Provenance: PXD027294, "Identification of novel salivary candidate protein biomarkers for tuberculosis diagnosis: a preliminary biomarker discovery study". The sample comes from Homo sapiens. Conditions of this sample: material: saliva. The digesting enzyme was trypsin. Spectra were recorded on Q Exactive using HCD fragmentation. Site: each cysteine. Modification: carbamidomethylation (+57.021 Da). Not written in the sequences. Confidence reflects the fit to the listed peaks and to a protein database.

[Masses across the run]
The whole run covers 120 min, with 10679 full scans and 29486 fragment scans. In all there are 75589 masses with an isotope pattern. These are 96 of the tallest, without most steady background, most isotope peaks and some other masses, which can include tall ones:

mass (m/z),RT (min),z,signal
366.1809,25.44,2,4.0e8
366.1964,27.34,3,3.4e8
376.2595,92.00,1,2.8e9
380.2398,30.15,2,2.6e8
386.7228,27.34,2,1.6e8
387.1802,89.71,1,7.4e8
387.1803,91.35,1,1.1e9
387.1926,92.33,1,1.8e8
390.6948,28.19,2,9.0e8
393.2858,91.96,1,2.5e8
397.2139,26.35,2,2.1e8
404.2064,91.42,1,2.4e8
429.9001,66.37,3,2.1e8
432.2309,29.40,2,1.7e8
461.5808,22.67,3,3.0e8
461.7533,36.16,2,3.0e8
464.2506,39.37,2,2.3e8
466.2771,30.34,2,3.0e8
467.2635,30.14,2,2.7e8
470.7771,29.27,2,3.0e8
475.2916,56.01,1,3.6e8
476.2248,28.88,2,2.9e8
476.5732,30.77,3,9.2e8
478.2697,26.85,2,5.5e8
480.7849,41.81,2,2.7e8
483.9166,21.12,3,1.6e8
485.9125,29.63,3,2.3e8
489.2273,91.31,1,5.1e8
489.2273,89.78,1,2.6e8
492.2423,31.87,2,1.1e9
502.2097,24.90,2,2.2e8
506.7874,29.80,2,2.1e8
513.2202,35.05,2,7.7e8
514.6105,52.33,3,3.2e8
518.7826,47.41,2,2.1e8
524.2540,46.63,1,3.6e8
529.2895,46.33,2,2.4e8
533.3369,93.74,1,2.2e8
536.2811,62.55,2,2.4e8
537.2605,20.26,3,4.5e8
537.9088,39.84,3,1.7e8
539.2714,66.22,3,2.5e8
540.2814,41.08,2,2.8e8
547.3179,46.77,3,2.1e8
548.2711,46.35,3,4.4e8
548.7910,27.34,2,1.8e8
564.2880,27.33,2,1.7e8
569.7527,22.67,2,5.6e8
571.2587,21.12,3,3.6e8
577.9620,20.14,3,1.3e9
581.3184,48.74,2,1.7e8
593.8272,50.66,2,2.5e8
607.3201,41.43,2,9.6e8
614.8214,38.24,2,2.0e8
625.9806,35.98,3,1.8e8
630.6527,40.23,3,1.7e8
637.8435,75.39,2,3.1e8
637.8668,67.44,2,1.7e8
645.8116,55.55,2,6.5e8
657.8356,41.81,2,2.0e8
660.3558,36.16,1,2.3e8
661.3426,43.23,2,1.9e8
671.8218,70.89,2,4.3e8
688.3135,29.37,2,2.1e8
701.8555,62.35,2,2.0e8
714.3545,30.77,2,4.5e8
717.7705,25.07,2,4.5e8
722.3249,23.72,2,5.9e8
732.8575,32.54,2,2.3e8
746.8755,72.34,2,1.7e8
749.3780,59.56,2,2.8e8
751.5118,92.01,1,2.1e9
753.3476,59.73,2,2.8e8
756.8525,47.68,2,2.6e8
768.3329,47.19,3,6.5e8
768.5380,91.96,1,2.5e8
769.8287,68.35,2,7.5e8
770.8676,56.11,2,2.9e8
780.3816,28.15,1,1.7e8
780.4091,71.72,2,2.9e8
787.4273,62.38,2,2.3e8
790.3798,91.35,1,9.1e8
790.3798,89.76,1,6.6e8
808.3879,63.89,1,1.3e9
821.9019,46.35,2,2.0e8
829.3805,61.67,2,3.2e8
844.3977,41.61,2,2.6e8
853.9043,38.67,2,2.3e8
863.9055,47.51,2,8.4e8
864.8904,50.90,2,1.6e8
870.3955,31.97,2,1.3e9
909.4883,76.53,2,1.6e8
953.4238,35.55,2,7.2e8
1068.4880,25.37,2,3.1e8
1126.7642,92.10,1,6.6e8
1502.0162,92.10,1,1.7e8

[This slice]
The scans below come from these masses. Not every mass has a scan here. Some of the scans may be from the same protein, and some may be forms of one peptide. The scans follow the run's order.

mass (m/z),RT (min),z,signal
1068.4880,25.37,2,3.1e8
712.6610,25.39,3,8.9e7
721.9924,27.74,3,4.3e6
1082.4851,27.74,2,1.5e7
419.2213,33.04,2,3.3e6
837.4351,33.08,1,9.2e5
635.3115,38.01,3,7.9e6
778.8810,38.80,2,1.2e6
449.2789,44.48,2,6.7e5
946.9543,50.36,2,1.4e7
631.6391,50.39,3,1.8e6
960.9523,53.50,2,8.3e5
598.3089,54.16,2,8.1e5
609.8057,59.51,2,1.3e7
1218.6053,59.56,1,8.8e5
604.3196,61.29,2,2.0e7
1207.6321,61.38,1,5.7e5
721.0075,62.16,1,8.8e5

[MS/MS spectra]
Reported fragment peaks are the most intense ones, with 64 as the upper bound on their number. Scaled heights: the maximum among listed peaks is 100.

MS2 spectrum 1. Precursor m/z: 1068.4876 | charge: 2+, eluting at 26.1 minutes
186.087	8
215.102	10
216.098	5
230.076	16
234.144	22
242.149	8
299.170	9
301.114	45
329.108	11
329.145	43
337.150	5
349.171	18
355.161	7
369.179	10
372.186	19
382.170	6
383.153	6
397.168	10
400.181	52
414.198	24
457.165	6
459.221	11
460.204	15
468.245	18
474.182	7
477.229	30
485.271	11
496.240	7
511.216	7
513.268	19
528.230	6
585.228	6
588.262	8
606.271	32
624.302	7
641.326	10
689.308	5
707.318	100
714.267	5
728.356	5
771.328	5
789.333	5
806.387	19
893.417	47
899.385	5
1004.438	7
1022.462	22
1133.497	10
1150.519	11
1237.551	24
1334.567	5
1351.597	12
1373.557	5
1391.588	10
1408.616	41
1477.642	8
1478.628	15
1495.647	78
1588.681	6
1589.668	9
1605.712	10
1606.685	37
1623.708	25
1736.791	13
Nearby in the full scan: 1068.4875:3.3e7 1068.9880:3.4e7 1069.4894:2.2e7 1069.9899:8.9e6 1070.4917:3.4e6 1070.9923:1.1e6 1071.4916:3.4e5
Proposed peptide: VDNALQSGNSQESVTEQDSK (very high)
From: Immunoglobulin kappa light chain (P0DOX7) (or a close relative)
Explained peaks: 707.318 (y(6)), 1495.647 (y(14)), 400.181 (b(4)), 893.417 (y(8)), 301.114 (int DNA), 329.145 (b(3)), 1408.616 (y(13)), 1606.685 (y(15)-NH3), 606.271 (y(5)), 477.229 (y(4)), 1623.708 (y(15)), 1237.551 (y(11)), 414.198 (int DNAL), 1022.462 (y(9)), 234.144 (y(2)), 806.387 (y(7)), 372.186 (a(4)), 513.268 (b(5)), 349.171 (y(3)), 230.076 (int DN), 1478.628 (y(14)-NH3), 460.204 (y(4)-NH3), 1736.791 (y(16)), 1351.597 (y(12)), 459.221 (y(4)-H2O), 1150.519 (y(10)), 485.271 (a(5)), 1391.588 (y(13)-NH3), 641.326 (b(6)), 1133.497 (y(10)-NH3), 215.102 (b(2)), 299.170 (int NAL), 242.149 (int LQ), 186.087 (int NA), 588.262 (y(5)-H2O), 1477.642 (y(14)-H2O), 474.182 (int TEQD), 496.240 (b(5)-NH3), 624.302 (b(6)-NH3), 382.170 (b(4)-H2O), 383.153 (b(4)-NH3), 728.356 (b(7)), 216.098 (int QS), 1334.567 (y(12)-NH3), 689.308 (y(6)-H2O)

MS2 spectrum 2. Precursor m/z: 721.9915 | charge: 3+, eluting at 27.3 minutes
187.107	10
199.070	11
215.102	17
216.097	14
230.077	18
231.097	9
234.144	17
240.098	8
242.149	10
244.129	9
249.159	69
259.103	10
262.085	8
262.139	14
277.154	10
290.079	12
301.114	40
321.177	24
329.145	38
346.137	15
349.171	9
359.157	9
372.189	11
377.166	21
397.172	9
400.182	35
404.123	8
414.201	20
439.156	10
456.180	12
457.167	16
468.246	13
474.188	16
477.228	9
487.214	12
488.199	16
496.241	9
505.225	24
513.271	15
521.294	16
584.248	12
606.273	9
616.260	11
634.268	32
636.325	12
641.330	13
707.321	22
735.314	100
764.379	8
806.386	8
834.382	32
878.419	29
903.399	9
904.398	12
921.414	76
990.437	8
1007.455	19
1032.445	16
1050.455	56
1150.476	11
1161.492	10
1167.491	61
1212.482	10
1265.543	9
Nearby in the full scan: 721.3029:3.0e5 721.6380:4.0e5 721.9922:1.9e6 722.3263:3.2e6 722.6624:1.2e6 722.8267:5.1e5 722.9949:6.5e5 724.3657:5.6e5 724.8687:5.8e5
Relative to scan 1, the neutral mass is about 27.99 Da heavier. The peaks in common include that scan's b(2), b(3), b(4), b(5) and b(6). Shifted by that mass: scan 1's y(2) to 262.139, y(3) to 377.166, y(4) to 505.225, y(5) to 634.268, y(6) to 735.314.
Proposed peptide: VDNALQSGNSQESVTEQDS(+27.99)K (high)
From: Immunoglobulin kappa light chain (P0DOX7) (or a close relative)
Explained peaks: 735.314 (y(6)), 921.414 (y(8)), 1050.455 (y(9)), 301.114 (int DNA), 329.145 (b(3)), 400.182 (b(4)), 634.268 (y(5)), 834.382 (y(7)), 505.225 (y(4)), 377.166 (y(3)), 414.201 (int DNAL), 230.077 (int DN), 215.102 (b(2)), 1032.445 (y(9)-H2O), 488.199 (y(4)-NH3), 513.271 (b(5)), 346.137 (int SGNS), 216.097 (int QS), 262.139 (y(2)), 641.330 (b(6)), 487.214 (y(4)-H2O), 372.189 (a(4)), 616.260 (y(5)-H2O), 259.103 (int SGN), 242.149 (int LQ), 187.107 (a(2)), 1161.492 (y(10)-NH3), 244.129 (y(2)-H2O), 903.399 (y(8)-H2O), 496.241 (b(5)-NH3), 359.157 (y(3)-H2O), 1265.543 (y(11)), 231.097 (int TE)

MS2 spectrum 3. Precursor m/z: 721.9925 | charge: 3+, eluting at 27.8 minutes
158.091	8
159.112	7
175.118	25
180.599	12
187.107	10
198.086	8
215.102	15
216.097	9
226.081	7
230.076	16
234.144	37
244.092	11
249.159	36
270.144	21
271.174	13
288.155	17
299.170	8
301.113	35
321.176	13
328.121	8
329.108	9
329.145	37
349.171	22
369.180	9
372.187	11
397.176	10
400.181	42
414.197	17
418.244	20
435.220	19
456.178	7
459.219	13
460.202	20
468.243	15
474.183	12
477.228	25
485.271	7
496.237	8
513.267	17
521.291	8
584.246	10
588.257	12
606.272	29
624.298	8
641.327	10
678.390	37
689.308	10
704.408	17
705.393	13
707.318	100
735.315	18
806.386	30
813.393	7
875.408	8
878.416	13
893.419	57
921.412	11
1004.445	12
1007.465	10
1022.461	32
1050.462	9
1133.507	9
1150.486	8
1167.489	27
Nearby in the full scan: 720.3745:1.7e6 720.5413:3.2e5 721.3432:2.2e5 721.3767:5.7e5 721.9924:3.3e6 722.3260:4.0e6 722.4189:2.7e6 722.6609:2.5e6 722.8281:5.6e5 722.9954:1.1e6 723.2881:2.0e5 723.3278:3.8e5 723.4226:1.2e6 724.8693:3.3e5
Proposed peptide: VDNALQSGNS(+27.99)QESVTEQDSK (low); alternatively VDNALQS(+27.99)GNSQESVTEQDSK (low)
These differ only in where the modification sits.
From: Immunoglobulin kappa light chain (P0DOX7) (or a close relative)
Explained peaks, taking the likeliest candidate: 707.318 (y(6)), 893.419 (y(8)), 400.181 (b(4)), 329.145 (b(3)), 234.144 (y(2)), 301.113 (int DNA), 1022.461 (y(9)), 806.386 (y(7)), 606.272 (y(5)), 477.228 (y(4)), 349.171 (y(3)), 270.144 (int SVT-H2O), 460.202 (y(4)-NH3), 513.267 (b(5)), 414.197 (int DNAL), 288.155 (int SVT), 230.076 (int DN), 215.102 (b(2)), 459.219 (y(4)-H2O), 588.257 (y(5)-H2O), 474.183 (int TEQD), 1004.445 (y(9)-H2O), 372.187 (a(4)), 244.092 (int S(+27.99)Q), 641.327 (b(6)), 689.308 (y(6)-H2O), 187.107 (a(2)), 216.097 (int QS), 875.408 (y(8)-H2O), 198.086 (int QS-H2O), 299.170 (int NAL), 624.298 (b(6)-NH3), 496.237 (b(5)-NH3), 226.081 (int S(+27.99)Q-H2O), 485.271 (a(5))

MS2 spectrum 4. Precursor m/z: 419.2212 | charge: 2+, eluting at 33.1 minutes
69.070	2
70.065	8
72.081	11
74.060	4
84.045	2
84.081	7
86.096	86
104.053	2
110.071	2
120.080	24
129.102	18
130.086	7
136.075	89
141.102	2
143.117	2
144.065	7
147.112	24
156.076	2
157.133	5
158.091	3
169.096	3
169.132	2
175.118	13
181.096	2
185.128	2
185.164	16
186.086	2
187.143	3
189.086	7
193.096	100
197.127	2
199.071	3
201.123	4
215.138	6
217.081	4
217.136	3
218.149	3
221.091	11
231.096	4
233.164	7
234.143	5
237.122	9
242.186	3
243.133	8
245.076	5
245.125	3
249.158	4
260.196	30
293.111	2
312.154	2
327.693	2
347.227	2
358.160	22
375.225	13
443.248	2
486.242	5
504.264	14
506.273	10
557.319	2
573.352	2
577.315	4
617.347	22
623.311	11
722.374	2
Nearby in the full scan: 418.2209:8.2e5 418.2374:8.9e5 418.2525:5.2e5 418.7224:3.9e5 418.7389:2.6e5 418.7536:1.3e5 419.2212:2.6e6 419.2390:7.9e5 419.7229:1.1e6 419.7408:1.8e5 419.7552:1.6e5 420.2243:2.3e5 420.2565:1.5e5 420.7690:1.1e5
Proposed peptide: GYIEDLK (very high)
From: Leukocyte elastase inhibitor (SERPINB1, P30740) (or a close relative)
Explained peaks: 193.096 (a(2)), 136.075 (imm Y), 86.096 (imm L/I), 260.196 (y(2)), 147.112 (y(1)), 617.347 (y(5)), 358.160 (int IED), 129.102 (y(1)-H2O), 504.264 (y(4)), 375.225 (y(3)), 221.091 (b(2)), 243.133 (int IE), 130.086 (y(1)-NH3), 84.081 (imm K-NH3), 215.138 (int IE-CO), 245.076 (int ED), 217.081 (int ED-CO), 242.186 (y(2)-H2O), 84.045 (imm E-H2O)

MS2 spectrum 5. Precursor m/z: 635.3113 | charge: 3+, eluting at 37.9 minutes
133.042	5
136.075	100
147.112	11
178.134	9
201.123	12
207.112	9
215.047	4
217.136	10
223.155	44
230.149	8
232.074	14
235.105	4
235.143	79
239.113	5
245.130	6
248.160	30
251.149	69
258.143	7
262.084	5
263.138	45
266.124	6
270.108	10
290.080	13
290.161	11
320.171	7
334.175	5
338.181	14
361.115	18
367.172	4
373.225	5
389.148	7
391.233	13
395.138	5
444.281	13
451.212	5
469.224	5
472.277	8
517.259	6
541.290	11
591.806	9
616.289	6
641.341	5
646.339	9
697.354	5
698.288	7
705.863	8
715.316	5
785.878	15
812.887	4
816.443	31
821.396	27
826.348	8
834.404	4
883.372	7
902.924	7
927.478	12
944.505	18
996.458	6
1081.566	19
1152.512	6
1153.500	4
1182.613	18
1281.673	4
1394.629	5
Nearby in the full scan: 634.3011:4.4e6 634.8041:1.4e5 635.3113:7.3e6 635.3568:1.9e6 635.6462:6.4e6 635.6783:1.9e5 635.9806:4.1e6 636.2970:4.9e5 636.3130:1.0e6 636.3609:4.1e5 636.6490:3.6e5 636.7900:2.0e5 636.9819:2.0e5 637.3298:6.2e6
Proposed peptide: VYACEVTHQGLSS(+27.99)PVTK (low); alternatively VYACEVTHQGLS(+27.99)SPVTK (low)
These differ only in where the modification sits.
From: Immunoglobulin kappa light chain (P0DOX7) (or a close relative)
Explained peaks, taking the likeliest candidate: 136.075 (imm Y), 235.143 (a(2)), 263.138 (b(2)), 816.443 (y(8)), 248.160 (y(2)), 821.396 (y(15)²⁺), 1081.566 (y(10)), 361.115 (int ACE), 1182.613 (y(11)), 944.505 (y(9)), 785.878 (y(14)²⁺), 338.181 (int VTH), 232.074 (int AC), 290.080 (int CE), 444.281 (y(4)), 201.123 (int VT), 927.478 (y(9)-NH3), 541.290 (y(10)²⁺), 147.112 (y(1)), 646.339 (y(6)), 207.112 (int YA-CO), 591.806 (y(11)²⁺), 230.149 (y(2)-H2O), 705.863 (y(13)²⁺), 902.924 (y(16)²⁺), 258.143 (int GLS), 389.148 (int CEV), 320.171 (int VTH-H2O), 245.130 (b(2)-H2O), 266.124 (int HQ), 697.354 (y(13)-NH3²⁺), 239.113 (int TH), 334.175 (b(3)), 133.042 (imm C(cam)), 262.084 (int CE-CO), 641.341 (y(12)²⁺), 395.138 (int YAC), 812.887 (y(15)-NH3²⁺), 367.172 (int THQ), 1281.673 (y(12)), 235.105 (int YA)

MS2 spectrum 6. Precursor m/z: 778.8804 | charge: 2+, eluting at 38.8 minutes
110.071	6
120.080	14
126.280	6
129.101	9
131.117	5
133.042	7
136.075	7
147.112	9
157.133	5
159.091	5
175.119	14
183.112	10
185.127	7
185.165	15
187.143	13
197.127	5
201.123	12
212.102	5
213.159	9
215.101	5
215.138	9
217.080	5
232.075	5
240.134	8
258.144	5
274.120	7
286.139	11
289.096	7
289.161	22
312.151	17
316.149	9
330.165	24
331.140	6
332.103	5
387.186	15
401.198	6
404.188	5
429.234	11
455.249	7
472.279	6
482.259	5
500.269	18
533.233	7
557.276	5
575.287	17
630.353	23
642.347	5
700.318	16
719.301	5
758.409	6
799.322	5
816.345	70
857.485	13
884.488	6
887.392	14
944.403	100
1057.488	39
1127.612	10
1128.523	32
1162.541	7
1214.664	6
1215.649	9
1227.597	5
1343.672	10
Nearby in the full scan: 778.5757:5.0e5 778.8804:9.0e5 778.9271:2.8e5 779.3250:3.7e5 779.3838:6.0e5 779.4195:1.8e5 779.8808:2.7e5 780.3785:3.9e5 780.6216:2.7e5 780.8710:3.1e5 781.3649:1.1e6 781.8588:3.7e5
Proposed peptide: LTDVAIGAPGEEDNR (very high)
From: Integrin alpha-M (ITGAM, P11215)
Explained peaks: 944.403 (y(9)), 816.345 (y(7)), 1057.488 (y(10)), 1128.523 (y(11)), 330.165 (b(3)), 289.161 (y(2)), 500.269 (b(5)), 312.151 (b(3)-H2O), 387.186 (int TDVA), 887.392 (y(8)), 175.119 (y(1)), 187.143 (a(2)), 286.139 (int DVA), 429.234 (b(4)), 316.149 (int TDV), 215.138 (b(2)), 533.233 (y(4)), 185.127 (int AI), 472.279 (a(5)), 197.127 (b(2)-H2O), 482.259 (b(5)-H2O), 157.133 (int AI-CO), 404.188 (y(3)), 719.301 (y(6)), 217.080 (int TD), 799.322 (y(7)-NH3), 1227.597 (y(12)), 215.101 (int DV)

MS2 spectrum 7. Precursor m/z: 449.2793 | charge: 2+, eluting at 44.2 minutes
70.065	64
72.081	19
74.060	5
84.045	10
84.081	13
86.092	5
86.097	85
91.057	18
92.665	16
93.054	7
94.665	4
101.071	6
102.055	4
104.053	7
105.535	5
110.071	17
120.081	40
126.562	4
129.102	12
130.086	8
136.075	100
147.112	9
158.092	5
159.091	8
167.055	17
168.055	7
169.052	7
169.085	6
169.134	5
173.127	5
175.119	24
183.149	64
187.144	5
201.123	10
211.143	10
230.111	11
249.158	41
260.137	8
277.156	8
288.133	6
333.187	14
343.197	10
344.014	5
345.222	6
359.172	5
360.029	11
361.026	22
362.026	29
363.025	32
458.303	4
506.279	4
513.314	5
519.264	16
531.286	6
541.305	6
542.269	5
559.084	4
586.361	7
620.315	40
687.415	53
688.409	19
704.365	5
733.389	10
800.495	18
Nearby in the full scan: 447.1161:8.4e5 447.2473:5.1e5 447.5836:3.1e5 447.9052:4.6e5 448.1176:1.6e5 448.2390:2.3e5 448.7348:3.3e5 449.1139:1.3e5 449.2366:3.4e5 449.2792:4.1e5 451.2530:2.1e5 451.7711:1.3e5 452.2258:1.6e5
Proposed peptide: PITQLLGR (very high)
From: Integrin alpha-M (ITGAM, P11215)
Explained peaks: 86.097 (imm L/I), 70.065 (imm P), 183.149 (a(2)), 687.415 (y(6)), 175.119 (y(1)), 800.495 (y(7)), 343.197 (int ITQ), 211.143 (b(2)), 84.045 (imm Q-NH3), 586.361 (y(5)), 345.222 (y(3)), 101.071 (imm Q), 158.092 (y(1)-NH3), 74.060 (imm T), 458.303 (y(4))

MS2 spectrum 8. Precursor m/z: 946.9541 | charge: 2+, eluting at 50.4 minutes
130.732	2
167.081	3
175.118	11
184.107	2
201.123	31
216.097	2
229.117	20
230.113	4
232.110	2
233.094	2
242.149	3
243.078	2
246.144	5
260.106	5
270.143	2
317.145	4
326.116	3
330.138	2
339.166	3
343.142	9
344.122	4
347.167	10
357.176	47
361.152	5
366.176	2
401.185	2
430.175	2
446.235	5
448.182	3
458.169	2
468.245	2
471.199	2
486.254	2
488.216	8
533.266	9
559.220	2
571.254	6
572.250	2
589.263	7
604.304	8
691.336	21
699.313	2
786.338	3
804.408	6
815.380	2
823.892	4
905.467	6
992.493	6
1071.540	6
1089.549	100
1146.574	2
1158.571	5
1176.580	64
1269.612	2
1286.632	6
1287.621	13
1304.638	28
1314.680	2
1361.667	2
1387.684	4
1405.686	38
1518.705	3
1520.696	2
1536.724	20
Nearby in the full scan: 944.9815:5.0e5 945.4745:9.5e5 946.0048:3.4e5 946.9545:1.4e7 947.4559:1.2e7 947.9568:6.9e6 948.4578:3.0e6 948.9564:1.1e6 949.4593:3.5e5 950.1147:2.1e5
Proposed peptide: DIQMTQSPSTLSASVGDR (very high)
From: Immunoglobulin kappa light chain (P0DOX7) (or a close relative)
Explained peaks: 1089.549 (y(11)), 1176.580 (y(12)), 357.176 (b(3)), 1405.686 (y(14)), 201.123 (a(2)), 1304.638 (y(13)), 691.336 (y(7)), 1536.724 (y(15)), 229.117 (b(2)), 1287.621 (y(13)-NH3), 175.118 (y(1)), 347.167 (y(3)), 533.266 (y(5)), 343.142 (int QMT-H2O), 488.216 (b(4)), 604.304 (y(6)), 589.263 (b(5)), 992.493 (y(10)), 1286.632 (y(13)-H2O), 1071.540 (y(11)-H2O), 571.254 (b(5)-H2O), 905.467 (y(9)), 260.106 (int QM), 1158.571 (y(12)-H2O), 446.235 (y(4)), 361.152 (int QMT), 823.892 (y(16)-H2O²⁺), 230.113 (int TQ), 1387.684 (y(14)-H2O), 317.145 (int TQS), 242.149 (int IQ), 448.182 (int MTQS), 786.338 (b(7)-H2O), 339.166 (b(3)-H2O), 1518.705 (y(15)-H2O), 216.097 (int QS), 232.110 (int QM-CO), 233.094 (int MT), 699.313 (b(6)-H2O), 330.138 (y(3)-NH3), 486.254 (int PSTLS)

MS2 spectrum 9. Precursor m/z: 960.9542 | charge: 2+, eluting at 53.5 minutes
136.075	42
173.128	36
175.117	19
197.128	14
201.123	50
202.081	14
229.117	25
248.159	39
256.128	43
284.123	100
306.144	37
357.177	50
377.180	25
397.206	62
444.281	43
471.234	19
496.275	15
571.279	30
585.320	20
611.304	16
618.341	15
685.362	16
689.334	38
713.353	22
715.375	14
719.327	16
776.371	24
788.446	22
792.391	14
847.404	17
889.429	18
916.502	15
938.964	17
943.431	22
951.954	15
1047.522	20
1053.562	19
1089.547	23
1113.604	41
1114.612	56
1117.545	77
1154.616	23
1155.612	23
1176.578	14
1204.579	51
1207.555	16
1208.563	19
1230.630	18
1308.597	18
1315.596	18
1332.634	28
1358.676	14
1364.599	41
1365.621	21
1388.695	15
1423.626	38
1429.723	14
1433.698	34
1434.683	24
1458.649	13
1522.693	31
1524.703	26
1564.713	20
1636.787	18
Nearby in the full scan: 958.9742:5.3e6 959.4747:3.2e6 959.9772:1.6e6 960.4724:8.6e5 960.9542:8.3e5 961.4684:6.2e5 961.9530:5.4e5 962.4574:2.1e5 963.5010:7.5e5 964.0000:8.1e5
Proposed peptide: DIQMTQSPSTLS(+27.99)ASVGDR (very low); alternatively DIQMTQSPSTLSAS(+27.99)VGDR (very low)
These differ only in where the modification sits.
From: Immunoglobulin kappa light chain (P0DOX7) (or a close relative), if the peptide is right
Explained peaks, taking the likeliest candidate: 1117.545 (y(11)), 1204.579 (y(12)), 201.123 (a(2)), 357.177 (b(3)), 1433.698 (y(14)), 1332.634 (y(13)), 229.117 (b(2)), 1564.713 (y(15)), 175.117 (y(1)), 1315.596 (y(13)-NH3), 719.327 (y(7)), 951.954 (precursor-H2O²⁺), 1458.649 (b(14)-NH3)

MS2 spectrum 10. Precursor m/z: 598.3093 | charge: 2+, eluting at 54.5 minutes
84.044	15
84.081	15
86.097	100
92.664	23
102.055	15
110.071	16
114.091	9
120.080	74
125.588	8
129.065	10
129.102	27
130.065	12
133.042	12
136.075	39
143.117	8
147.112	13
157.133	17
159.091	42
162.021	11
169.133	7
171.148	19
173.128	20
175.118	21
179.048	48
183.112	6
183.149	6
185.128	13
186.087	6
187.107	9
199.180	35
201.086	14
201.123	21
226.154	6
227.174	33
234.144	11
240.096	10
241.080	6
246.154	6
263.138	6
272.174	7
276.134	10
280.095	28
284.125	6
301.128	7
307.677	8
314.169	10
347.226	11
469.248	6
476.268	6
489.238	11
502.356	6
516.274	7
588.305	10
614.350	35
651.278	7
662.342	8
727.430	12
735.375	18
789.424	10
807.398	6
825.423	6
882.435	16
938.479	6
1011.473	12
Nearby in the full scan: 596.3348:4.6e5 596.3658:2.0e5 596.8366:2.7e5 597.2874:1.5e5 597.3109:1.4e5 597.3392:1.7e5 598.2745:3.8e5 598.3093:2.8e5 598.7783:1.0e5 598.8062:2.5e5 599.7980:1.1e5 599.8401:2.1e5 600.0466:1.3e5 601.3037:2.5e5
Proposed peptide: LAEFFVNEAR (high)
From: Gamma-glutamyl hydrolase (GGH, Q92820)
Explained peaks: 86.097 (imm L/I), 120.080 (imm F), 175.118 (y(1)), 735.375 (y(6)), 157.133 (a(2)), 882.435 (y(7)), 102.055 (imm E), 84.044 (imm E-H2O), 185.128 (b(2)), 1011.473 (y(8)), 489.238 (y(4)), 588.305 (y(5)), 314.169 (b(3)), 246.154 (y(2))

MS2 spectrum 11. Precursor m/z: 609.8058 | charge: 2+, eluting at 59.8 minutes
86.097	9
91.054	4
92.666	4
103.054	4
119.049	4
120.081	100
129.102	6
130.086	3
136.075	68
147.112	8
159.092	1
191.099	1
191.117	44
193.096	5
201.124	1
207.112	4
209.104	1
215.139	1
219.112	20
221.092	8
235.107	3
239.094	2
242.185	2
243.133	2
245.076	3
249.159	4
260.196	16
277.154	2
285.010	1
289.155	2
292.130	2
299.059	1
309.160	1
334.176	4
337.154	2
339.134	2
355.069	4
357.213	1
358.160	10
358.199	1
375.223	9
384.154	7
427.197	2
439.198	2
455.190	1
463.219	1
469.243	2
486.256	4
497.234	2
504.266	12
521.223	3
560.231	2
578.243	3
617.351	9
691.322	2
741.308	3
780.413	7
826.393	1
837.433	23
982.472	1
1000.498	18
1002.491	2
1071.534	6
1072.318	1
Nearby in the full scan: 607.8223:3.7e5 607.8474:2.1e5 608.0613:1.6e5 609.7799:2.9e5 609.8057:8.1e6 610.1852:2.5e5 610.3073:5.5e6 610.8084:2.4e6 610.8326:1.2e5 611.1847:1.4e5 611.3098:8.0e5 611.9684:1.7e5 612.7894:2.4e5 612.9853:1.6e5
Compared with scan 4, this peptide measures about 381.17 Da heavier. The peaks in common include that scan's y(1), y(2), y(3), y(4) and y(5).
Proposed peptide: FAYGYIEDLK (very high)
From: Leukocyte elastase inhibitor (SERPINB1, P30740)
Explained peaks: 120.081 (imm F), 136.075 (imm Y), 191.117 (a(2)), 837.433 (y(7)), 219.112 (b(2)), 1000.498 (y(8)), 260.196 (y(2)), 504.266 (y(4)), 358.160 (int IED), 617.351 (y(5)), 375.223 (y(3)), 86.097 (imm L/I), 221.092 (int YG), 147.112 (y(1)), 384.154 (int YGY), 780.413 (y(6)), 129.102 (y(1)-H2O), 1071.534 (y(9)), 193.096 (int YG-CO), 207.112 (int AY-CO), 249.159 (int YI-CO), 486.256 (y(4)-H2O), 334.176 (int GYI), 130.086 (y(1)-NH3), 245.076 (int ED), 235.107 (int AY), 521.223 (int YIED), 292.130 (int AYG), 243.133 (int IE), 277.154 (int YI), 439.198 (b(4)), 242.185 (y(2)-H2O), 215.139 (int IE-CO), 463.219 (int GYIE), 358.199 (y(3)-NH3), 455.190 (int AYGY), 357.213 (y(3)-H2O)

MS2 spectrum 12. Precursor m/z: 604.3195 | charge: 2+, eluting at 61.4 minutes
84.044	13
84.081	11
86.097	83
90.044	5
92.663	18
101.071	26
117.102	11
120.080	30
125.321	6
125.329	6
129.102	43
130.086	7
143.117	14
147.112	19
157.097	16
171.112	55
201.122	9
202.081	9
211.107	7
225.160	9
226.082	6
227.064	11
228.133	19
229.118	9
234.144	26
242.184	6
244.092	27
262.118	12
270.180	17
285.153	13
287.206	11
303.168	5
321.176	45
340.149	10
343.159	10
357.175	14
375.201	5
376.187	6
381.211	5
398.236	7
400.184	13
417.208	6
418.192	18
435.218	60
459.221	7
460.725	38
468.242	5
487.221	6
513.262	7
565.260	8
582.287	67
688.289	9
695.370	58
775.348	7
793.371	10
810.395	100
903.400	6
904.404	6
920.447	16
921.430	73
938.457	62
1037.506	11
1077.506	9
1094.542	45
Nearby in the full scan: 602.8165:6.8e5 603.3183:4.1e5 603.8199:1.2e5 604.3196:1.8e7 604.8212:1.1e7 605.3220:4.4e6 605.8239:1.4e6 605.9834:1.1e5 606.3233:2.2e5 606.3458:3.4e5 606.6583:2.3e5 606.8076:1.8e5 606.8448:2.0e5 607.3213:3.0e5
Proposed peptide: LGVQDLFNSSK (very high)
From: Leukocyte elastase inhibitor (SERPINB1, P30740)
Explained peaks: 810.395 (y(7)), 86.097 (imm L/I), 921.430 (y(8)-NH3), 582.287 (y(5)), 938.457 (y(8)), 435.218 (y(4)), 695.370 (y(6)), 171.112 (b(2)), 321.176 (y(3)), 1094.542 (y(10)), 129.102 (y(1)-H2O), 460.725 (y(8)-H2O²⁺), 120.080 (imm F), 244.092 (int QD), 234.144 (y(2)), 101.071 (imm Q), 147.112 (y(1)), 228.133 (int VQ), 418.192 (y(4)-NH3), 270.180 (b(3)), 920.447 (y(8)-H2O), 157.097 (int GV), 143.117 (a(2)), 357.175 (int QDL), 285.153 (int GVQ), 400.184 (int GVQD), 84.044 (imm Q-NH3), 262.118 (int FN), 84.081 (imm K-NH3), 793.371 (y(7)-NH3), 343.159 (int VQD), 202.081 (int NS), 229.118 (int DL), 201.122 (int DL-CO), 565.260 (y(5)-NH3), 398.236 (b(4)), 513.262 (b(5)), 130.086 (y(1)-NH3), 417.208 (y(4)-H2O), 376.187 (int DLF), 242.184 (a(3)), 303.168 (y(3)-H2O), 381.211 (b(4)-NH3), 375.201 (int LFN)

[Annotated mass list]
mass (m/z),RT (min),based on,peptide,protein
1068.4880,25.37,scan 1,VDNALQSGNSQESVTEQDSK,Immunoglobulin kappa light chain (P0DOX7) (or a close relative)
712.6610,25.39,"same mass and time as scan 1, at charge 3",VDNALQSGNSQESVTEQDSK,Immunoglobulin kappa light chain (P0DOX7) (or a close relative)
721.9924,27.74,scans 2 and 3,VDNALQSGNSQESVTEQDS(+27.99)K,Immunoglobulin kappa light chain (P0DOX7) (or a close relative)
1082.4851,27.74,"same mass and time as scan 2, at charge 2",VDNALQSGNSQESVTEQDS(+27.99)K,Immunoglobulin kappa light chain (P0DOX7) (or a close relative)
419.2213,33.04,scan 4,GYIEDLK,SERPINB1 (or a close relative)
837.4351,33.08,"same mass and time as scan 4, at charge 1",GYIEDLK,SERPINB1 (or a close relative)
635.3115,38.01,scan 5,VYACEVTHQGLSS(+27.99)PVTK (site uncertain),Immunoglobulin kappa light chain (P0DOX7) (or a close relative)
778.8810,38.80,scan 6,LTDVAIGAPGEEDNR,ITGAM
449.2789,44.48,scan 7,PITQLLGR,ITGAM
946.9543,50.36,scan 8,DIQMTQSPSTLSASVGDR,Immunoglobulin kappa light chain (P0DOX7) (or a close relative)
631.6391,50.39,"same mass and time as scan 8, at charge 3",DIQMTQSPSTLSASVGDR,Immunoglobulin kappa light chain (P0DOX7) (or a close relative)
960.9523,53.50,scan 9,DIQMTQSPSTLS(+27.99)ASVGDR (only a guess),"Immunoglobulin kappa light chain (P0DOX7) (or a close relative), if the peptide is right"
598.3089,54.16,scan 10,LAEFFVNEAR,GGH
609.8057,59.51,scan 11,FAYGYIEDLK,SERPINB1
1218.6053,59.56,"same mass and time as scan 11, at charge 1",FAYGYIEDLK,SERPINB1
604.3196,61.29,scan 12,LGVQDLFNSSK,SERPINB1
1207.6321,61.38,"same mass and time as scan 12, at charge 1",LGVQDLFNSSK,SERPINB1
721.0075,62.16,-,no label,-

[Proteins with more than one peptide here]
- Scans 1, 2, 3, 5 and 8: 3 peptides of Immunoglobulin kappa light chain (P0DOX7). These scans cover residues 1-18, 150-169 and 191-207 of its 214 residues. Each could also come from a close relative. Scan 9 may belong here too.
- Scans 4, 11 and 12: 3 peptides of Leukocyte elastase inhibitor (SERPINB1, P30740). These scans cover residues 204-213 and 291-301 of its 379 residues. 1 of the peptides could also come from a close relative.
- Scans 6 and 7: 2 peptides of Integrin alpha-M (ITGAM, P11215). These scans cover residues 217-224 and 535-549 of its 1152 residues.